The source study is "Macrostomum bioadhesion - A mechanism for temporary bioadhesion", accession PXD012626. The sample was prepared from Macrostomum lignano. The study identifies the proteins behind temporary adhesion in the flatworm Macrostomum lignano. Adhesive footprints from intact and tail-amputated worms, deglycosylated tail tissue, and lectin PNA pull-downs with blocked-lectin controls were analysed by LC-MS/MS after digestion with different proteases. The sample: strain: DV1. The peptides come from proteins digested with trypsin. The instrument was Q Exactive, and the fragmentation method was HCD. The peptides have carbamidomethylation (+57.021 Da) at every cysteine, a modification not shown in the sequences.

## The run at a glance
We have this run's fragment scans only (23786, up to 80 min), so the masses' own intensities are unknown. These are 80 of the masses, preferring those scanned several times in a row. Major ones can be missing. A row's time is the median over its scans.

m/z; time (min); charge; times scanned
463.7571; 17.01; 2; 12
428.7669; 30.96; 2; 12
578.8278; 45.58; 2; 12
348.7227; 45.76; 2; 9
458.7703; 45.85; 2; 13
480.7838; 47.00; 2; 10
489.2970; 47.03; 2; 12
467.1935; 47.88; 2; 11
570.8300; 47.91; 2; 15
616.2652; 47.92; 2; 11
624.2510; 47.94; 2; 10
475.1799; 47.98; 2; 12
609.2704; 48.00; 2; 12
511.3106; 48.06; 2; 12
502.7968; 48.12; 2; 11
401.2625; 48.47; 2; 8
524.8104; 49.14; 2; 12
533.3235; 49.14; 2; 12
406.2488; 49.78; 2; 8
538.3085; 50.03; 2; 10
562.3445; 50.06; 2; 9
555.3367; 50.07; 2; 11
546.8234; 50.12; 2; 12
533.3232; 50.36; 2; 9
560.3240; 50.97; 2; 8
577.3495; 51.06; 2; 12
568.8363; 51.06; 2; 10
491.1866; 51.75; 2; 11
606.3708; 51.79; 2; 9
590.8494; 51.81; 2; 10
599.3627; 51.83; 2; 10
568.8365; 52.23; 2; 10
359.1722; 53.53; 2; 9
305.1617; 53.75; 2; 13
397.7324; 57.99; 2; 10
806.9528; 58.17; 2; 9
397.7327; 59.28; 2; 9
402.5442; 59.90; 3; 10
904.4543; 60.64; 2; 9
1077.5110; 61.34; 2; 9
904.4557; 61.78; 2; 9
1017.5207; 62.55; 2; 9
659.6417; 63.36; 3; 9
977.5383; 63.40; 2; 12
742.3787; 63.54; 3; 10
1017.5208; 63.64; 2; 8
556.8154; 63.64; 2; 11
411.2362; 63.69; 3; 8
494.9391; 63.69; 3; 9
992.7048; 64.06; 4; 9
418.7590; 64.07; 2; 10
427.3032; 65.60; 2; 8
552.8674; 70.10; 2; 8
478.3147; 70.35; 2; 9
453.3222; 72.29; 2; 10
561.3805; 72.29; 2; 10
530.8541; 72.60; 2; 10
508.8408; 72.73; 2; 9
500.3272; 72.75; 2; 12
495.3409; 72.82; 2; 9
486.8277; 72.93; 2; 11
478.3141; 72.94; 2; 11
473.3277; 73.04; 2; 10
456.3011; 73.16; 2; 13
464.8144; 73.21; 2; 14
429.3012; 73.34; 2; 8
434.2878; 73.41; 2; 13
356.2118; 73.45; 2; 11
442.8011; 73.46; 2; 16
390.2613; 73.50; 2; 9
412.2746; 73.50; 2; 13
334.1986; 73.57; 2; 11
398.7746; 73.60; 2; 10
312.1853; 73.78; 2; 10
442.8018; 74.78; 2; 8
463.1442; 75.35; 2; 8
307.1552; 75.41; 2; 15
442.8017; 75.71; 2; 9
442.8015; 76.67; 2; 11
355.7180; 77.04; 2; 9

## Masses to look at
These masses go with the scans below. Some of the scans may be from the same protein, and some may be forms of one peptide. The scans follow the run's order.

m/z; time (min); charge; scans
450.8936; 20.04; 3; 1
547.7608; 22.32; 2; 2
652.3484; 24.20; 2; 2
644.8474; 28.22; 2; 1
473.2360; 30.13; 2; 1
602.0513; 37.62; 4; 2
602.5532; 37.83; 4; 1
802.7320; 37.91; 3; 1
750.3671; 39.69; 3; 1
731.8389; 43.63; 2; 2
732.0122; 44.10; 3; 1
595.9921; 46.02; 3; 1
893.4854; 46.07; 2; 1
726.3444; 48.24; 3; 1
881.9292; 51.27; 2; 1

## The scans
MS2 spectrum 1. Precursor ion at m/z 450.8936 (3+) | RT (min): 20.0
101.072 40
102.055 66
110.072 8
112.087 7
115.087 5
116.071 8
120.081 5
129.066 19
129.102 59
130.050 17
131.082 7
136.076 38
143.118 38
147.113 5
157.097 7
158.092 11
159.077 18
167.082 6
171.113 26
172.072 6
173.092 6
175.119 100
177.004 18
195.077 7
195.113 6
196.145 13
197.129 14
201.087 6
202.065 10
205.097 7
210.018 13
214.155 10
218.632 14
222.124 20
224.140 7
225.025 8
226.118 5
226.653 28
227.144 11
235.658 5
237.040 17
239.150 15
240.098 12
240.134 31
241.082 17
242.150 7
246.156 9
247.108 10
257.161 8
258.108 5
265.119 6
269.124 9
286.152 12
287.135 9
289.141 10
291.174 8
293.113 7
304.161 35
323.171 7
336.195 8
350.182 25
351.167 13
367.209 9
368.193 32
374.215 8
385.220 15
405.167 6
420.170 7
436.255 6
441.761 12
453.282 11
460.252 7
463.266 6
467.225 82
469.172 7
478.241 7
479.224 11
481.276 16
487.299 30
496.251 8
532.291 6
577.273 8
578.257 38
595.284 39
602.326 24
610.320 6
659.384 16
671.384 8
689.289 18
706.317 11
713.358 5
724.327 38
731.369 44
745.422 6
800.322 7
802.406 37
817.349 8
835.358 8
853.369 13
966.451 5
Match: QKQIEEQYER
Est. probability: 99%
From: SH3 domain-containing protein (BOX15_Mlig018154g1, A0A267GU25)
Marked peaks: 175.12 (y_1), 304.16 (y_2), 467.23 (y_3), 595.28 (y_4), 724.33 (y_5), 853.37 (y_6), 966.45 (y_7), 257.16 (b_2), 385.22 (b_3), 158.09 (y_1-NH3), 286.15 (y_2-H2O), 287.14 (y_2-NH3), 577.27 (y_4-H2O), 578.26 (y_4-NH3), 289.14 (y_4-H2O^2), 706.32 (y_5-H2O), 835.36 (y_6-H2O), 239.15 (b_2-H2O), 240.13 (b_2-NH3), 367.21 (b_3-H2O), 368.19 (b_3-NH3), 481.28 (b_4-NH3), 610.32 (b_5-NH3), 101.07 (a_1), 102.06 (E immonium), 112.09 (R-NH3 immonium), 136.08 (Y immonium)

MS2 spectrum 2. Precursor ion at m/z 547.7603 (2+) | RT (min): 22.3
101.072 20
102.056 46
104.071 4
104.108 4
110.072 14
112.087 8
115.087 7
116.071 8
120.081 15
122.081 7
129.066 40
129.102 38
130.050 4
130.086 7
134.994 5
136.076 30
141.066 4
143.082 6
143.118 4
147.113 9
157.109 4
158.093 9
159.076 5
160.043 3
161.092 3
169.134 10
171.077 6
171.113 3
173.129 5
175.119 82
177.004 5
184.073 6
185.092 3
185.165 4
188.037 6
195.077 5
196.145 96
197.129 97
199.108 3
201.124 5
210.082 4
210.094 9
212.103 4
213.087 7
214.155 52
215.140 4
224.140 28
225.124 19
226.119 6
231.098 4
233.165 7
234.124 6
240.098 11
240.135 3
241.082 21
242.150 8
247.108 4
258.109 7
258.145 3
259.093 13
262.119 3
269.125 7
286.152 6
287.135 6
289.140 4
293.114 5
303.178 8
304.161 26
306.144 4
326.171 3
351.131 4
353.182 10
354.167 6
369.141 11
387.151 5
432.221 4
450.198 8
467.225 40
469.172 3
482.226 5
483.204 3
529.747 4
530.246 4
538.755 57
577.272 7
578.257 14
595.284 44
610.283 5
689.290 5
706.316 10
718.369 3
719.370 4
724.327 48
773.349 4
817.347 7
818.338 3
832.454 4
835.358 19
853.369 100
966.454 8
Relative to scan 1, this peptide measures about 256.15 Da lighter. Shared peaks include that scan's y_1, y_2, y_3, y_4, y_5, y_6 and y_7.
Match: QIEEQYER
Est. probability: 99%
From: SH3 domain-containing protein (BOX15_Mlig018154g1, A0A267GU25)
Marked peaks: 175.12 (y_1), 304.16 (y_2), 467.23 (y_3), 595.28 (y_4), 724.33 (y_5), 853.37 (y_6), 966.45 (y_7), 242.15 (b_2), 157.11 (y_1-H2O), 158.09 (y_1-NH3), 286.15 (y_2-H2O), 287.14 (y_2-NH3), 450.20 (y_3-NH3), 577.27 (y_4-H2O), 578.26 (y_4-NH3), 289.14 (y_4-H2O^2), 706.32 (y_5-H2O), 835.36 (y_6-H2O), 224.14 (b_2-H2O), 225.12 (b_2-NH3), 353.18 (b_3-H2O), 354.17 (b_3-NH3), 482.23 (b_4-H2O), 483.20 (b_4-NH3), 610.28 (b_5-H2O), 773.35 (b_6-H2O), 101.07 (a_1), 214.16 (a_2), 538.76 (prec-H2O^2), 231.10 (int EE-CO), 240.10 (int EQ-H2O), 241.08 (int EE-H2O), 258.11 (int EQ), 259.09 (int EE), 293.11 (int YE), 369.14 (int EEQ-H2O), 387.15 (int EEQ), 102.06 (E immonium), 112.09 (R-NH3 immonium), 136.08 (Y immonium)

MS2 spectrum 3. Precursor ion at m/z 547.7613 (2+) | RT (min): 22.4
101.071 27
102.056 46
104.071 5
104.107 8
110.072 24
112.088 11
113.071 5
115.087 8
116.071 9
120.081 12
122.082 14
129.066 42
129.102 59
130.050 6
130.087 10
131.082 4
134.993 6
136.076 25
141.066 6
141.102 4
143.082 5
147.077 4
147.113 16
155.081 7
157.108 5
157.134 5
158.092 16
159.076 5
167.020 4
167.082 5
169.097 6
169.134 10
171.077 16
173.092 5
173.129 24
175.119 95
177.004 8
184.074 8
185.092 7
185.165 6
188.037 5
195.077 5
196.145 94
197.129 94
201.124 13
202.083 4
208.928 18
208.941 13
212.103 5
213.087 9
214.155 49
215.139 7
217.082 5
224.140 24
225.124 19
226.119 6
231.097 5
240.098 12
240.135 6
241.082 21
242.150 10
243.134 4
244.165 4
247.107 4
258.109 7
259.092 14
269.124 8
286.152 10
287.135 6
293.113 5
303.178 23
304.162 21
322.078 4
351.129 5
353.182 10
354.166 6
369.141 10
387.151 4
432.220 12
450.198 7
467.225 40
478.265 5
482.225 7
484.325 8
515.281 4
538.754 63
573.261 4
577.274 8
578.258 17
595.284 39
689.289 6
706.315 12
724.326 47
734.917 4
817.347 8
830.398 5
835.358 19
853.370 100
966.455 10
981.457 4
Same precursor as scan 2 and at about the same time. The peaks in common include scan 2's b_2, y_1, y_2, y_3, y_4, y_5, y_6 and y_7.
Match: QIEEQYER
Est. probability: 99%
From: SH3 domain-containing protein (BOX15_Mlig018154g1, A0A267GU25)
Marked peaks: 175.12 (y_1), 304.16 (y_2), 467.23 (y_3), 595.28 (y_4), 724.33 (y_5), 853.37 (y_6), 966.46 (y_7), 242.15 (b_2), 157.11 (y_1-H2O), 158.09 (y_1-NH3), 286.15 (y_2-H2O), 287.14 (y_2-NH3), 450.20 (y_3-NH3), 577.27 (y_4-H2O), 578.26 (y_4-NH3), 706.32 (y_5-H2O), 835.36 (y_6-H2O), 224.14 (b_2-H2O), 225.12 (b_2-NH3), 353.18 (b_3-H2O), 354.17 (b_3-NH3), 482.23 (b_4-H2O), 101.07 (a_1), 214.16 (a_2), 538.75 (prec-H2O^2), 215.14 (int IE-CO), 231.10 (int EE-CO), 240.10 (int EQ-H2O), 241.08 (int EE-H2O), 243.13 (int IE), 258.11 (int EQ), 259.09 (int EE), 293.11 (int YE), 369.14 (int EEQ-H2O), 387.15 (int EEQ), 102.06 (E immonium), 112.09 (R-NH3 immonium), 136.08 (Y immonium)

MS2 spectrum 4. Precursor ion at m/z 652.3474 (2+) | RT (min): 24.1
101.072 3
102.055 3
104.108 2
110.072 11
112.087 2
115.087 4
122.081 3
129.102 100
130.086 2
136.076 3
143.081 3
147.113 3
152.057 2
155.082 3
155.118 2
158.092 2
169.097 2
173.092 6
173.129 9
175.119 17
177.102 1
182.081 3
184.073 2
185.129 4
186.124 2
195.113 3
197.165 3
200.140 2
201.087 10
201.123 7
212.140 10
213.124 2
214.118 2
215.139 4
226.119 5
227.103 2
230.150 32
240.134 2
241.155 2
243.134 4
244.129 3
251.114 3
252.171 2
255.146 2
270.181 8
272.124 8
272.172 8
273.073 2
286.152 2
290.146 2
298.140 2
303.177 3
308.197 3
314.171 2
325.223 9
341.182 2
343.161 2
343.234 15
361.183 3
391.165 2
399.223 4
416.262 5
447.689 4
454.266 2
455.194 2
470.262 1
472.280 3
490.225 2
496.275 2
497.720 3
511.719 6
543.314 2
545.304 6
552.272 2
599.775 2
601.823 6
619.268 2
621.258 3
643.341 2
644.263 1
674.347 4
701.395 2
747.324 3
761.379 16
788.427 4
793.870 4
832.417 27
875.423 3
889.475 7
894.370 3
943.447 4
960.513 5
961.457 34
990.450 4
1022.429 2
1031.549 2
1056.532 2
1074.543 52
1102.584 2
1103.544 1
Match: TKLEASEELQR
Est. probability: 99%
From: SH3 domain-containing protein (BOX15_Mlig018154g1, A0A267GU25)
Marked peaks: 175.12 (y_1), 303.18 (y_2), 416.26 (y_3), 545.30 (y_4), 674.35 (y_5), 761.38 (y_6), 832.42 (y_7), 961.46 (y_8), 1074.54 (y_9), 601.82 (y_10^2), 230.15 (b_2), 343.23 (b_3), 472.28 (b_4), 543.31 (b_5), 158.09 (y_1-NH3), 286.15 (y_2-NH3), 943.45 (y_8-H2O), 1056.53 (y_9-H2O), 212.14 (b_2-H2O), 213.12 (b_2-NH3), 325.22 (b_3-H2O), 454.27 (b_4-H2O), 643.34 (prec-H2O^2), 173.09 (int EA-CO), 201.09 (int EA), 215.14 (int LE-CO), 243.13 (int LE), 314.17 (int LEA), 101.07 (Q immonium), 102.06 (E immonium), 112.09 (R-NH3 immonium)

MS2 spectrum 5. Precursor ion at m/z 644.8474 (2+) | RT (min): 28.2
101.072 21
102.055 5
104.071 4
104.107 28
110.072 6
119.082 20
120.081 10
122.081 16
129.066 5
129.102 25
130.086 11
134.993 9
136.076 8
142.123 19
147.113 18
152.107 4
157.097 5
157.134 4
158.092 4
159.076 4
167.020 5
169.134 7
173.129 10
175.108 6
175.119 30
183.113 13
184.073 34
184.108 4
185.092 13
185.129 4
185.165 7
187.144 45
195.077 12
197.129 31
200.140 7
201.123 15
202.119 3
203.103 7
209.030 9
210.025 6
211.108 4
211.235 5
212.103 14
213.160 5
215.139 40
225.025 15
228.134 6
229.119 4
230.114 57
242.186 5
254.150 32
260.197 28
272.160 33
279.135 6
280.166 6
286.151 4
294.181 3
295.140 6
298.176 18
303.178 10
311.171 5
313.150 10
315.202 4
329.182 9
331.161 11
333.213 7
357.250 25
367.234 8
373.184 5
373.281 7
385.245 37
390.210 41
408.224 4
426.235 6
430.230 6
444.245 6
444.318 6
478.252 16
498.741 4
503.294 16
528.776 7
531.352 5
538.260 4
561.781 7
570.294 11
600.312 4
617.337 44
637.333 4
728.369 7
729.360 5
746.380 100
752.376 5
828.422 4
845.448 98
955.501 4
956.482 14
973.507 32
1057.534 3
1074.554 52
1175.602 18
Match: ITTQVENLSQR
Est. probability: 99%
From: SH3 domain-containing protein (BOX15_Mlig018154g1, A0A267GU25)
Marked peaks: 175.12 (y_1), 303.18 (y_2), 390.21 (y_3), 503.29 (y_4), 617.34 (y_5), 746.38 (y_6), 845.45 (y_7), 973.51 (y_8), 1074.55 (y_9), 1175.60 (y_10), 215.14 (b_2), 444.25 (b_4), 158.09 (y_1-NH3), 286.15 (y_2-NH3), 373.18 (y_3-NH3), 600.31 (y_5-NH3), 728.37 (y_6-H2O), 729.36 (y_6-NH3), 828.42 (y_7-NH3), 955.50 (y_8-H2O), 956.48 (y_8-NH3), 478.25 (y_8-H2O^2), 1057.53 (y_9-NH3), 528.78 (y_9-H2O^2), 197.13 (b_2-H2O), 298.18 (b_3-H2O), 426.24 (b_4-H2O), 187.14 (a_2), 173.13 (int LS-CO), 175.11 (int TT-CO), 183.11 (int LS-H2O), 185.09 (int TT-H2O), 200.14 (int QV-CO), 201.12 (int LS), 202.12 (int TQ-CO), 203.10 (int TT), 211.11 (int VE-H2O), 212.10 (int TQ-H2O), 228.13 (int QV), 229.12 (int VE), 230.11 (int TQ), 311.17 (int TQV-H2O), 313.15 (int TTQ-H2O), 329.18 (int TQV), 331.16 (int TTQ), 430.23 (int TTQV), 101.07 (Q immonium), 102.06 (E immonium)

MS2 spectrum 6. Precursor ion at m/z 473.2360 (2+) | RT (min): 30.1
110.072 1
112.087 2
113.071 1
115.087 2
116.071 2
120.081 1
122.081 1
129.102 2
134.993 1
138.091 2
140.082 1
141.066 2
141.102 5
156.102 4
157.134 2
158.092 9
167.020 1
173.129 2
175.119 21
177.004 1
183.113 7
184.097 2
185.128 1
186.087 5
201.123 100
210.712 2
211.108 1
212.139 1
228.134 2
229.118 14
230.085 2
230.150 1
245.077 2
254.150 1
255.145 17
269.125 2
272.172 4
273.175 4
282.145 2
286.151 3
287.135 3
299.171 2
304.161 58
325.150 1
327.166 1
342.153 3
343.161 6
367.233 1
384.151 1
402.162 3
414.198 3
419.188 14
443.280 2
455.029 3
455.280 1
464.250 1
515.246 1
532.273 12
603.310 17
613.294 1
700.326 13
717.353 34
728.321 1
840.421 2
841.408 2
Match: DLNALDER
Est. probability: 99%
From: SH3 domain-containing protein (BOX15_Mlig018154g1, A0A267GU25)
Marked peaks: 175.12 (y_1), 304.16 (y_2), 419.19 (y_3), 532.27 (y_4), 603.31 (y_5), 717.35 (y_6), 229.12 (b_2), 343.16 (b_3), 414.20 (b_4), 158.09 (y_1-NH3), 286.15 (y_2-H2O), 287.14 (y_2-NH3), 402.16 (y_3-NH3), 515.25 (y_4-NH3), 700.33 (y_6-NH3), 211.11 (b_2-H2O), 325.15 (b_3-H2O), 201.12 (a_2), 157.13 (int AL-CO), 185.13 (int AL), 186.09 (int NA), 228.13 (int LN), 245.08 (int DE), 299.17 (int LNA), 112.09 (R-NH3 immonium)

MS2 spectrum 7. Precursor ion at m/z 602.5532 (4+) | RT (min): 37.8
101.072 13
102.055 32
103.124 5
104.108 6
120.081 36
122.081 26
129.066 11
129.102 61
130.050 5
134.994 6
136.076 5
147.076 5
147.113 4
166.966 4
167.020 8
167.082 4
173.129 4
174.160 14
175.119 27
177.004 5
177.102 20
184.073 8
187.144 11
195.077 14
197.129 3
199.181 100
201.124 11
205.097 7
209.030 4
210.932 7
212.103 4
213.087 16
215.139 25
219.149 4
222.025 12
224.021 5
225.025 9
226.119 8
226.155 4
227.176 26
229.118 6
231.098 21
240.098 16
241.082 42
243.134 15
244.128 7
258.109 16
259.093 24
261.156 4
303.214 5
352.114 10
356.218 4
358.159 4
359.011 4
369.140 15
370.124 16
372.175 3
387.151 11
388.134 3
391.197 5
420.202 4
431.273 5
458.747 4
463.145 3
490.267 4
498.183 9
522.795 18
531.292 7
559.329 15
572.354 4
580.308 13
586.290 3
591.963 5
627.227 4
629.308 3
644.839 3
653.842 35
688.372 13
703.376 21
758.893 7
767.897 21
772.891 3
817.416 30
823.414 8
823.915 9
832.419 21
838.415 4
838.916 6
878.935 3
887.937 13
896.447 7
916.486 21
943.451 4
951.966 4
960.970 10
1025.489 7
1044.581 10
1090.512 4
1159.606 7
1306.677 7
Match: IIEEEQEEVFDKVEEQQKR via the M+2 peak
Est. probability: 99%
From: SH3 domain-containing protein (BOX15_Mlig018154g1, A0A267GU25)
Marked peaks: 175.12 (y_1), 303.21 (y_2), 431.27 (y_3), 559.33 (y_4), 688.37 (y_5), 817.42 (y_6), 916.49 (y_7), 458.75 (y_7^2), 1044.58 (y_8), 522.80 (y_8^2), 1159.61 (y_9), 580.31 (y_9^2), 1306.68 (y_10), 653.84 (y_10^2), 703.38 (y_11^2), 767.90 (y_12^2), 832.42 (y_13^2), 896.45 (y_14^2), 960.97 (y_15^2), 1025.49 (y_16^2), 227.18 (b_2), 356.22 (b_3), 644.84 (y_10-H2O^2), 758.89 (y_12-H2O^2), 823.41 (y_13-H2O^2), 887.94 (y_14-NH3^2), 951.97 (y_15-H2O^2), 199.18 (a_2), 201.12 (int EV-CO), 215.14 (int IE-CO), 229.12 (int EV), 231.10 (int EE-CO), 240.10 (int EQ-H2O), 241.08 (int EE-H2O), 243.13 (int IE), 244.13 (int DK), 258.11 (int EQ), 259.09 (int EE), 358.16 (int EEV), 369.14 (int EEQ-H2O), 370.12 (int EEE-H2O), 372.18 (int IEE), 387.15 (int EEQ), 388.13 (int EEE), 391.20 (int FDK), 490.27 (int VFDK), 101.07 (Q immonium), 102.06 (E immonium), 120.08 (F immonium), 823.92 (y_13-H2O^2+i)

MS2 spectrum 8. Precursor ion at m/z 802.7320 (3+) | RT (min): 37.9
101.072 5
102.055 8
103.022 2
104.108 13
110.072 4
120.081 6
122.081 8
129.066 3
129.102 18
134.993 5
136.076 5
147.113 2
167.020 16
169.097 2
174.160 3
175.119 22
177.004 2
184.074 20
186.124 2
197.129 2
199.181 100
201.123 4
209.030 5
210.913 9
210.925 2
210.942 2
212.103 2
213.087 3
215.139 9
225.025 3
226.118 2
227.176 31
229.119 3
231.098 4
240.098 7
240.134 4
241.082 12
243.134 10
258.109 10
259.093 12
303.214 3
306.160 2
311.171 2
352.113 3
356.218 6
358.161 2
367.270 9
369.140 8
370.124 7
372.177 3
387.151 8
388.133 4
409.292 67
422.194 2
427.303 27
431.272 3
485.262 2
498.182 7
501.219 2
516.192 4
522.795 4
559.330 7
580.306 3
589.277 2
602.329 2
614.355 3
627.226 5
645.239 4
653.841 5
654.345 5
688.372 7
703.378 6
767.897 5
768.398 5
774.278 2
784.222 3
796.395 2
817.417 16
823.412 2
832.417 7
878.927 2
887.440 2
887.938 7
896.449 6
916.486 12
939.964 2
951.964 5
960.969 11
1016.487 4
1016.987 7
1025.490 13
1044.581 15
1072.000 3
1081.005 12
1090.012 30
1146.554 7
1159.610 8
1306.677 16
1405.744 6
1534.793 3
Match: IIEEEQEEVFDKVEEQQKR via the M+1 peak
Est. probability: 99%
From: SH3 domain-containing protein (BOX15_Mlig018154g1, A0A267GU25)
Marked peaks: 175.12 (y_1), 303.21 (y_2), 431.27 (y_3), 559.33 (y_4), 688.37 (y_5), 817.42 (y_6), 916.49 (y_7), 1044.58 (y_8), 522.80 (y_8^2), 1159.61 (y_9), 580.31 (y_9^2), 1306.68 (y_10), 653.84 (y_10^2), 1405.74 (y_11), 703.38 (y_11^2), 1534.79 (y_12), 767.90 (y_12^2), 832.42 (y_13^2), 896.45 (y_14^2), 960.97 (y_15^2), 1025.49 (y_16^2), 1090.01 (y_17^2), 1146.55 (y_18^2), 227.18 (b_2), 356.22 (b_3), 485.26 (b_4), 823.41 (y_13-H2O^2), 887.44 (y_14-H2O^2), 887.94 (y_14-NH3^2), 951.96 (y_15-H2O^2), 1016.49 (y_16-H2O^2), 1081.01 (y_17-H2O^2), 199.18 (a_2), 796.40 (prec-H2O^3), 201.12 (int EV-CO), 215.14 (int IE-CO), 229.12 (int EV), 231.10 (int EE-CO), 240.10 (int EQ-H2O), 241.08 (int EE-H2O), 243.13 (int IE), 258.11 (int EQ), 259.09 (int EE), 358.16 (int EEV), 369.14 (int EEQ-H2O), 370.12 (int EEE-H2O), 372.18 (int IEE), 387.15 (int EEQ), 388.13 (int EEE), 501.22 (int IEEE), 516.19 (int EEEQ), 101.07 (Q immonium), 102.06 (E immonium), 120.08 (F immonium), 654.35 (y_10^2+i), 768.40 (y_12^2+i), 1016.99 (y_16-H2O^2+i)

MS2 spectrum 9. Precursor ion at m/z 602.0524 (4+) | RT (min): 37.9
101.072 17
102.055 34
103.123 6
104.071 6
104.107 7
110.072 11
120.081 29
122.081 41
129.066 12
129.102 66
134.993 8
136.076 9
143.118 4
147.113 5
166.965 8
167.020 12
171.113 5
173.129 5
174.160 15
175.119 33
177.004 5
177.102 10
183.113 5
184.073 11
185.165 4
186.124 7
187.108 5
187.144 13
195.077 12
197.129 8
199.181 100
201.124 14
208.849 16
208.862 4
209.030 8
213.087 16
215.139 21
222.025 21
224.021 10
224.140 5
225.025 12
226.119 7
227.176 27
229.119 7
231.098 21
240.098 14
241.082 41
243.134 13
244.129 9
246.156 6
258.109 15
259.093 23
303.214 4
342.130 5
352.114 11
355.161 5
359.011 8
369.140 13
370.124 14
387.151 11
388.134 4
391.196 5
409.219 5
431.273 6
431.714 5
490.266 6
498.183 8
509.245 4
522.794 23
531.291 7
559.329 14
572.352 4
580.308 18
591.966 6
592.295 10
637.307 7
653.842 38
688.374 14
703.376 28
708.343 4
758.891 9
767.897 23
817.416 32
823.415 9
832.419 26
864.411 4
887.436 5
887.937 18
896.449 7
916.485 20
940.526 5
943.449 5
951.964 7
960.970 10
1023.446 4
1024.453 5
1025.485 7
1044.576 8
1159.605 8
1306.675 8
Match: IIEEEQEEVFDKVEEQQKR
Est. probability: 99%
From: SH3 domain-containing protein (BOX15_Mlig018154g1, A0A267GU25)
Marked peaks: 175.12 (y_1), 303.21 (y_2), 431.27 (y_3), 559.33 (y_4), 688.37 (y_5), 817.42 (y_6), 916.49 (y_7), 1044.58 (y_8), 522.79 (y_8^2), 1159.61 (y_9), 580.31 (y_9^2), 1306.68 (y_10), 653.84 (y_10^2), 703.38 (y_11^2), 767.90 (y_12^2), 832.42 (y_13^2), 896.45 (y_14^2), 960.97 (y_15^2), 1025.49 (y_16^2), 227.18 (b_2), 758.89 (y_12-H2O^2), 823.42 (y_13-H2O^2), 887.44 (y_14-H2O^2), 887.94 (y_14-NH3^2), 951.96 (y_15-H2O^2), 199.18 (a_2), 201.12 (int EV-CO), 215.14 (int IE-CO), 229.12 (int EV), 231.10 (int EE-CO), 240.10 (int EQ-H2O), 241.08 (int EE-H2O), 243.13 (int IE), 244.13 (int DK), 258.11 (int EQ), 259.09 (int EE), 369.14 (int EEQ-H2O), 370.12 (int EEE-H2O), 387.15 (int EEQ), 388.13 (int EEE), 391.20 (int FDK), 490.27 (int VFDK), 101.07 (Q immonium), 102.06 (E immonium), 120.08 (F immonium)

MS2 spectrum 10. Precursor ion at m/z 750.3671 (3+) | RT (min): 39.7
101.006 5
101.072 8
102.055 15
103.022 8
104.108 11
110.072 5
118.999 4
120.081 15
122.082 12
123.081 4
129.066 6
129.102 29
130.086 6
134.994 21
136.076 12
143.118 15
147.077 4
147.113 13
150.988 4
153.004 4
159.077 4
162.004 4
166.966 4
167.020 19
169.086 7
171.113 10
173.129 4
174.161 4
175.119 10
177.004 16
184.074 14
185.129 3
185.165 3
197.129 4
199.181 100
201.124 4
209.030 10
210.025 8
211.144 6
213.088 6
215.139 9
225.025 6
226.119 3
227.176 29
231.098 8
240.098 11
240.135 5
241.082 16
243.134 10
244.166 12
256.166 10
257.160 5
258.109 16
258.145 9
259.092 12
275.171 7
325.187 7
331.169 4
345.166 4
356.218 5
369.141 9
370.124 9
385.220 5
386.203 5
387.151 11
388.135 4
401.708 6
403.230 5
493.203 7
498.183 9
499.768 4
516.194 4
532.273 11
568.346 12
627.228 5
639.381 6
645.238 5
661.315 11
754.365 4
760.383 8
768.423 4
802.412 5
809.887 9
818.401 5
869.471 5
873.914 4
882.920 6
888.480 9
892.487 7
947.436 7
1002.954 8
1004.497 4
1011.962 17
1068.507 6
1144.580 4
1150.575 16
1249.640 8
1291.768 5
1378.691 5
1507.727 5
Compared with scan 9, this peptide measures about 156.10 Da lighter. The peaks in common include scan 9's b_2. Shifted by that mass: that scan's y_2 to 147.11 (y_1 here), y_3 to 275.17 (y_2 here), y_4 to 403.23 (y_3 here), y_5 to 532.27 (y_4 here), y_6 to 661.32 (y_5 here).
Match: IIEEEQEEVFDKVEEQQK
Est. probability: 99%
From: SH3 domain-containing protein (BOX15_Mlig018154g1, A0A267GU25)
Marked peaks: 147.11 (y_1), 275.17 (y_2), 403.23 (y_3), 532.27 (y_4), 661.32 (y_5), 760.38 (y_6), 888.48 (y_7), 1150.58 (y_9), 1249.64 (y_10), 1378.69 (y_11), 1507.73 (y_12), 754.37 (y_12^2), 818.40 (y_13^2), 882.92 (y_14^2), 947.44 (y_15^2), 1011.96 (y_16^2), 1068.51 (y_17^2), 227.18 (b_2), 356.22 (b_3), 129.10 (y_1-H2O), 130.09 (y_1-NH3), 257.16 (y_2-H2O), 258.15 (y_2-NH3), 385.22 (y_3-H2O), 386.20 (y_3-NH3), 809.89 (y_13-NH3^2), 873.91 (y_14-H2O^2), 1002.95 (y_16-H2O^2), 199.18 (a_2), 369.14 (int EEQ-H2O), 370.12 (int EEE-H2O), 387.15 (int EEQ), 388.14 (int EEE), 516.19 (int EEEQ), 101.07 (Q immonium), 102.06 (E immonium), 120.08 (F immonium)

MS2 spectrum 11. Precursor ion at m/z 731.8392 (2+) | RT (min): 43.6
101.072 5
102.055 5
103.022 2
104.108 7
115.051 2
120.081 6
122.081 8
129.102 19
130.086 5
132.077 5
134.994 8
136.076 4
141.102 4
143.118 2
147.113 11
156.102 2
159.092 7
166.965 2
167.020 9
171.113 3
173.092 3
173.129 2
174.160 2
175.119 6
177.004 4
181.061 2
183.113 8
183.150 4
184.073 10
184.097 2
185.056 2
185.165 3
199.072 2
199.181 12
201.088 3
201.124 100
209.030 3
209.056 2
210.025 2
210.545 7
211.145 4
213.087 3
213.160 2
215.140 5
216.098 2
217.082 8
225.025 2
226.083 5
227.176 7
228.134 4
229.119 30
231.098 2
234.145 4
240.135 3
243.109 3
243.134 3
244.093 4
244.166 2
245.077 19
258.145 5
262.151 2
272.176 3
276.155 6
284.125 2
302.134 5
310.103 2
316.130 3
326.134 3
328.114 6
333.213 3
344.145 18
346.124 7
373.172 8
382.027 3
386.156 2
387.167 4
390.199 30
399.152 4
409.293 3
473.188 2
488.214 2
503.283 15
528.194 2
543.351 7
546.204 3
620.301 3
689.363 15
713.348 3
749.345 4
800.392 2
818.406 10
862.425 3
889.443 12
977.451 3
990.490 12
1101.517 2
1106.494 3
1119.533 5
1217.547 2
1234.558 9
Match: DLDETAEWINEK
Est. probability: 99%
From: SH3 domain-containing protein (BOX15_Mlig018154g1, A0A267GU25)
Marked peaks: 147.11 (y_1), 276.16 (y_2), 390.20 (y_3), 503.28 (y_4), 689.36 (y_5), 818.41 (y_6), 889.44 (y_7), 990.49 (y_8), 1119.53 (y_9), 1234.56 (y_10), 229.12 (b_2), 344.15 (b_3), 473.19 (b_4), 129.10 (y_1-H2O), 130.09 (y_1-NH3), 258.15 (y_2-H2O), 373.17 (y_3-NH3), 800.39 (y_6-H2O), 1101.52 (y_9-H2O), 326.13 (b_3-H2O), 201.12 (a_2), 173.09 (int TA), 201.09 (int AE), 213.09 (int ET-H2O), 216.10 (int NE-CO), 217.08 (int DE-CO), 226.08 (int NE-H2O), 228.13 (int IN), 231.10 (int ET), 244.09 (int NE), 245.08 (int DE), 284.13 (int ETA-H2O), 302.13 (int ETA), 316.13 (int EW), 328.11 (int DET-H2O), 346.12 (int DET), 387.17 (int AEW), 488.21 (int TAEW), 102.06 (E immonium), 159.09 (W immonium)

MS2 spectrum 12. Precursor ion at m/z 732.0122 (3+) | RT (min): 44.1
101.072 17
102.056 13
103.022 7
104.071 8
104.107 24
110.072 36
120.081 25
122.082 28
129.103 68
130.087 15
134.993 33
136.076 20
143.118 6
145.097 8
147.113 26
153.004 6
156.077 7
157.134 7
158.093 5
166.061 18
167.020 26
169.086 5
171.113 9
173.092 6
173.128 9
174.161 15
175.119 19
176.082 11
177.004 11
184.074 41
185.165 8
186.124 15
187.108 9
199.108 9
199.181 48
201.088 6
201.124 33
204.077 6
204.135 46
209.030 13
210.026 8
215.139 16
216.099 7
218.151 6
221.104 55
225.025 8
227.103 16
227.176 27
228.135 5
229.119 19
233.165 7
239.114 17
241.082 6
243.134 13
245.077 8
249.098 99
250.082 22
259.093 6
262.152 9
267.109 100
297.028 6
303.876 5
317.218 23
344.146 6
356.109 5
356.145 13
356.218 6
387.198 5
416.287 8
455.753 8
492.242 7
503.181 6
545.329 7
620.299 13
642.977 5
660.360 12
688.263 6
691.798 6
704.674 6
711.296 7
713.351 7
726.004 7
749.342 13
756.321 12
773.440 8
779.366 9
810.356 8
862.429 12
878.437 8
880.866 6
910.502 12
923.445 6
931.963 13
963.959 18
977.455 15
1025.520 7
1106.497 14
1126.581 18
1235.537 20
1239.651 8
Match: EHPEEM[Oxidation]NAITDHLDEVLGK via the M+1 peak
Est. probability: 90%
Alternative assignments: EHP[Oxidation]EEMNAITDHLDEVLGK via the M+1 peak (10%)
The doubt is over which residue is modified.
From: SH3 domain-containing protein (BOX15_Mlig018154g1, A0A267GU25)
Marked peaks, taking the likeliest candidate: 147.11 (y_1), 204.14 (y_2), 317.22 (y_3), 416.29 (y_4), 545.33 (y_5), 660.36 (y_6), 773.44 (y_7), 910.50 (y_8), 455.75 (y_8^2), 1025.52 (y_9), 1126.58 (y_10), 1239.65 (y_11), 963.96 (y_17^2), 642.98 (y_17^3), 267.11 (b_2), 129.10 (y_1-H2O), 130.09 (y_1-NH3), 186.12 (y_2-H2O), 187.11 (y_2-NH3), 931.96 (y_17-CH4SO^2), 249.10 (b_2-H2O), 102.06 (a_1), 239.11 (a_2), 726.00 (prec-NH3^3), 344.15 (int DEV), 356.15 (int PEE), 503.18 (int PEEM[Oxidation]), 688.26 (int PEEM[Oxidation]NA), 110.07 (H immonium)

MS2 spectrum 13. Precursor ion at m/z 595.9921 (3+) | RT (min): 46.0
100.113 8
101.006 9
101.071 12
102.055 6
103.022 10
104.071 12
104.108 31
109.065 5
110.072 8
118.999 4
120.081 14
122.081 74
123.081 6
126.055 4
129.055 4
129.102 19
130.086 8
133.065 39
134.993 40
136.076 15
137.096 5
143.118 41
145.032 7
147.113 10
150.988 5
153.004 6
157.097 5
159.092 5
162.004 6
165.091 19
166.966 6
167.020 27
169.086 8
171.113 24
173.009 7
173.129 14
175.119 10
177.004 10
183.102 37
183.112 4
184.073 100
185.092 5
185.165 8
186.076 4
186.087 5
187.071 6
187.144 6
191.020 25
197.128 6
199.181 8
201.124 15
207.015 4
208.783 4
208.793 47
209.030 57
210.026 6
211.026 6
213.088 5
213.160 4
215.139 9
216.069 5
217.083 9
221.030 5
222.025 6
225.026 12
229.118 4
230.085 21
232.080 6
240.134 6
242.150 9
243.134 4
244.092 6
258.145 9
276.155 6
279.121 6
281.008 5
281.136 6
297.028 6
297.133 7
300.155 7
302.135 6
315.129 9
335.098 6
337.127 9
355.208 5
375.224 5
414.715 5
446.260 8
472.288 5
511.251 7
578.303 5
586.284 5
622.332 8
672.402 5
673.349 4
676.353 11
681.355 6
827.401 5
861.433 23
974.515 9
Match: AVADQLTLLGQTEAVEK
Est. probability: 90%
From: SH3 domain-containing protein (BOX15_Mlig018154g1, A0A267GU25)
Marked peaks: 147.11 (y_1), 276.16 (y_2), 375.22 (y_3), 446.26 (y_4), 676.35 (y_6), 861.43 (y_8), 974.52 (y_9), 171.11 (b_2), 242.15 (b_3), 129.10 (y_1-H2O), 130.09 (y_1-NH3), 258.15 (y_2-H2O), 681.36 (b_7-H2O), 143.12 (a_2), 101.07 (Q immonium), 102.06 (E immonium)

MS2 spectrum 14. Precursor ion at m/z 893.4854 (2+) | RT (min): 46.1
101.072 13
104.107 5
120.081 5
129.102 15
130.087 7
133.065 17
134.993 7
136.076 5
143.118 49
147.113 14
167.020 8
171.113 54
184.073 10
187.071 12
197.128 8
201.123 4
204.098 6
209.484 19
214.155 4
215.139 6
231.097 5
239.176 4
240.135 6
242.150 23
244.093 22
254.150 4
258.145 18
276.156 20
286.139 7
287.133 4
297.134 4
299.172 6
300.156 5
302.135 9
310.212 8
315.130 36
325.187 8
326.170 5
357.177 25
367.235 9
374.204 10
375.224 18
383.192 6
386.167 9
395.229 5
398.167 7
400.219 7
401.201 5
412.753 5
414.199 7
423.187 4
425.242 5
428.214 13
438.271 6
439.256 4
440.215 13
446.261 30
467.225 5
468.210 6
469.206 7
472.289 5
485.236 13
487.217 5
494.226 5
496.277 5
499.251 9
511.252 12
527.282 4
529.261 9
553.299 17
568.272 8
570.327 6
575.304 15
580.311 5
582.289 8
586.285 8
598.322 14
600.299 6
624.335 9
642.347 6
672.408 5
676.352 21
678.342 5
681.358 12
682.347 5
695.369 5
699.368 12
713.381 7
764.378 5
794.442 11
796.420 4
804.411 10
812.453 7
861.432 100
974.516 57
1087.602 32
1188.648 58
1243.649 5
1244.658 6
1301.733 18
The same neutral mass as scan 13, at another charge and at about the same time. Shared peaks include scan 13's b_3, y_1, y_2, y_3, y_4, y_6, y_8 and y_9.
Match: AVADQLTLLGQTEAVEK
Est. probability: 99%
From: SH3 domain-containing protein (BOX15_Mlig018154g1, A0A267GU25)
Marked peaks: 147.11 (y_1), 276.16 (y_2), 375.22 (y_3), 446.26 (y_4), 575.30 (y_5), 676.35 (y_6), 804.41 (y_7), 861.43 (y_8), 974.52 (y_9), 1087.60 (y_10), 1188.65 (y_11), 1301.73 (y_12), 171.11 (b_2), 242.15 (b_3), 357.18 (b_4), 485.24 (b_5), 598.32 (b_6), 699.37 (b_7), 812.45 (b_8), 129.10 (y_1-H2O), 130.09 (y_1-NH3), 258.15 (y_2-H2O), 467.23 (b_5-H2O), 468.21 (b_5-NH3), 580.31 (b_6-H2O), 681.36 (b_7-H2O), 682.35 (b_7-NH3), 794.44 (b_8-H2O), 143.12 (a_2), 214.16 (a_3), 570.33 (a_6), 187.07 (int AD), 197.13 (int LT-H2O), 215.14 (int LT), 231.10 (int TE), 244.09 (int DQ), 286.14 (int VAD), 287.13 (int GQT), 299.17 (int LGQ), 300.16 (int EAV), 302.14 (int TEA), 315.13 (int ADQ), 400.22 (int LGQT), 401.20 (int TEAV), 414.20 (int VADQ), 428.21 (int ADQL), 101.07 (Q immonium)

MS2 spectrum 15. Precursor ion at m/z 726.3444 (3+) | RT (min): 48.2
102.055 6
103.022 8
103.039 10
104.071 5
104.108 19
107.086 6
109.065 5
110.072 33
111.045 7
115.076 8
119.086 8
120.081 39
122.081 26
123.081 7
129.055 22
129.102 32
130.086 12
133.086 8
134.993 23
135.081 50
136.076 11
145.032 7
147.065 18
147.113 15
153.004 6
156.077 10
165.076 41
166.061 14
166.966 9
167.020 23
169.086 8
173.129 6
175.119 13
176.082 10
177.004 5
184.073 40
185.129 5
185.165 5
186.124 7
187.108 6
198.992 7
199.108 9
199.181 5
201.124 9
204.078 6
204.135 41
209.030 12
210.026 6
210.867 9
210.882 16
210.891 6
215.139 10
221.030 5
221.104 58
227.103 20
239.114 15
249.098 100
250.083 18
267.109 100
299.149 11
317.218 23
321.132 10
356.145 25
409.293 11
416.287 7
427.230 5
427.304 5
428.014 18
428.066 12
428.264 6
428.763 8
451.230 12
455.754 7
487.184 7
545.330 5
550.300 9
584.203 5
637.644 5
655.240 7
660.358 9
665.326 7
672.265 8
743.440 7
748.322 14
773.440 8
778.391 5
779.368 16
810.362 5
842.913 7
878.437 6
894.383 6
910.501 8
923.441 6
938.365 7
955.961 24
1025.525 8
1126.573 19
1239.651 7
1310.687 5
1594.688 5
Match: EHPEEMNAITDHLDEVLGK
Est. probability: 99%
From: SH3 domain-containing protein (BOX15_Mlig018154g1, A0A267GU25)
Marked peaks: 147.11 (y_1), 204.14 (y_2), 317.22 (y_3), 416.29 (y_4), 545.33 (y_5), 660.36 (y_6), 773.44 (y_7), 910.50 (y_8), 455.75 (y_8^2), 1025.53 (y_9), 1126.57 (y_10), 1239.65 (y_11), 1310.69 (y_12), 778.39 (y_14^2), 842.91 (y_15^2), 955.96 (y_17^2), 637.64 (y_17^3), 267.11 (b_2), 938.37 (b_8), 129.10 (y_1-H2O), 130.09 (y_1-NH3), 186.12 (y_2-H2O), 187.11 (y_2-NH3), 249.10 (b_2-H2O), 102.06 (a_1), 239.11 (a_2), 356.15 (int PEE), 487.18 (int PEEM), 672.27 (int PEEMNA), 110.07 (H immonium)

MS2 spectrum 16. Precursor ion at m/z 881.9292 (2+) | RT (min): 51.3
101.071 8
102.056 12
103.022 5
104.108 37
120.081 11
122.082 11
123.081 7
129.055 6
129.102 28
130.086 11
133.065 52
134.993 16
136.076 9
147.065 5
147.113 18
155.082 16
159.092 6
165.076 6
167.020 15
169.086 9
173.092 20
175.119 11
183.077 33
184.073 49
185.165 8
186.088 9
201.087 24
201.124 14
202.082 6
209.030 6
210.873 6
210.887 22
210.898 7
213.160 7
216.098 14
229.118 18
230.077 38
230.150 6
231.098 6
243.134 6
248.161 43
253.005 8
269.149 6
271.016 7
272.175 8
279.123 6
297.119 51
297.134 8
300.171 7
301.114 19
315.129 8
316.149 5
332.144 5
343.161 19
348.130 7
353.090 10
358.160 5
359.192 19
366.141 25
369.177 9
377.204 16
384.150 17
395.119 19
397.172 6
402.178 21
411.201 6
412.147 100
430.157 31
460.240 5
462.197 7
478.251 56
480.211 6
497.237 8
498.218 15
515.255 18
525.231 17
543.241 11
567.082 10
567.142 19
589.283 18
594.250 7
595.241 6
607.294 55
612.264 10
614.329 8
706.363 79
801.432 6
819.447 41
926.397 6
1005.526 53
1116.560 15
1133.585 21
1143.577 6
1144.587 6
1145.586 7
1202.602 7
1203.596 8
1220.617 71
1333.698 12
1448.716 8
Match: EANDLSQWIVETETK
Est. probability: 99%
From: SH3 domain-containing protein (BOX15_Mlig018154g1, A0A267GU25)
Marked peaks: 147.11 (y_1), 248.16 (y_2), 377.20 (y_3), 478.25 (y_4), 607.29 (y_5), 706.36 (y_6), 819.45 (y_7), 1005.53 (y_8), 1133.59 (y_9), 1220.62 (y_10), 1333.70 (y_11), 1448.72 (y_12), 201.09 (b_2), 315.13 (b_3), 430.16 (b_4), 543.24 (b_5), 129.10 (y_1-H2O), 130.09 (y_1-NH3), 230.15 (y_2-H2O), 359.19 (y_3-H2O), 460.24 (y_4-H2O), 589.28 (y_5-H2O), 801.43 (y_7-H2O), 1116.56 (y_9-NH3), 1202.60 (y_10-H2O), 1203.60 (y_10-NH3), 183.08 (b_2-H2O), 297.12 (b_3-H2O), 412.15 (b_4-H2O), 525.23 (b_5-H2O), 612.26 (b_6-H2O), 926.40 (b_8-H2O), 102.06 (a_1), 173.09 (a_2), 185.17 (int IV-CO), 186.09 (int AN), 201.12 (int LS), 202.08 (int ND-CO), 213.16 (int IV), 216.10 (int SQ), 229.12 (int DL), 230.08 (int ND), 231.10 (int ET), 272.18 (int WI-CO), 300.17 (int WI), 301.11 (int AND), 316.15 (int DLS), 332.14 (int TET), 343.16 (int NDL), 402.18 (int SQW), 101.07 (Q immonium), 159.09 (W immonium)

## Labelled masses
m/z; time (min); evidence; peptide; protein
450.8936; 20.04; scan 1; QKQIEEQYER; SH3 domain-containing protein (A0A267GU25)
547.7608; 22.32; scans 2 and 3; QIEEQYER; SH3 domain-containing protein (A0A267GU25)
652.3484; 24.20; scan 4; TKLEASEELQR; SH3 domain-containing protein (A0A267GU25)
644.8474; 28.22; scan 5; ITTQVENLSQR; SH3 domain-containing protein (A0A267GU25)
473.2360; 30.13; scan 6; DLNALDER; SH3 domain-containing protein (A0A267GU25)
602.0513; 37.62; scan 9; IIEEEQEEVFDKVEEQQKR; SH3 domain-containing protein (A0A267GU25)
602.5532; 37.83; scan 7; IIEEEQEEVFDKVEEQQKR via the M+2 peak; SH3 domain-containing protein (A0A267GU25)
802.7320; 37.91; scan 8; IIEEEQEEVFDKVEEQQKR via the M+1 peak; SH3 domain-containing protein (A0A267GU25)
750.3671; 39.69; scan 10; IIEEEQEEVFDKVEEQQK; SH3 domain-containing protein (A0A267GU25)
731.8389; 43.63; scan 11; DLDETAEWINEK; SH3 domain-containing protein (A0A267GU25)
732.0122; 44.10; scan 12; EHPEEM[Oxidation]NAITDHLDEVLGK via the M+1 peak (site uncertain); SH3 domain-containing protein (A0A267GU25)
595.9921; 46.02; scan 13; AVADQLTLLGQTEAVEK; SH3 domain-containing protein (A0A267GU25)
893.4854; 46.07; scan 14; AVADQLTLLGQTEAVEK; SH3 domain-containing protein (A0A267GU25)
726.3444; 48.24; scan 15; EHPEEMNAITDHLDEVLGK; SH3 domain-containing protein (A0A267GU25)
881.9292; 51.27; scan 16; EANDLSQWIVETETK; SH3 domain-containing protein (A0A267GU25)

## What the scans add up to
- Scans 1, 2, 3, 4, 5, 6, 7, 8, 9, 10, 11, 12, 13, 14, 15 and 16: 11 peptides of SH3 domain-containing protein (BOX15_Mlig018154g1, A0A267GU25). These scans cover residues 1046-1055, 1079-1112, 1132-1159, 1186-1197, 1226-1233, 1247-1265 and 1278-1288 of its 2416 residues.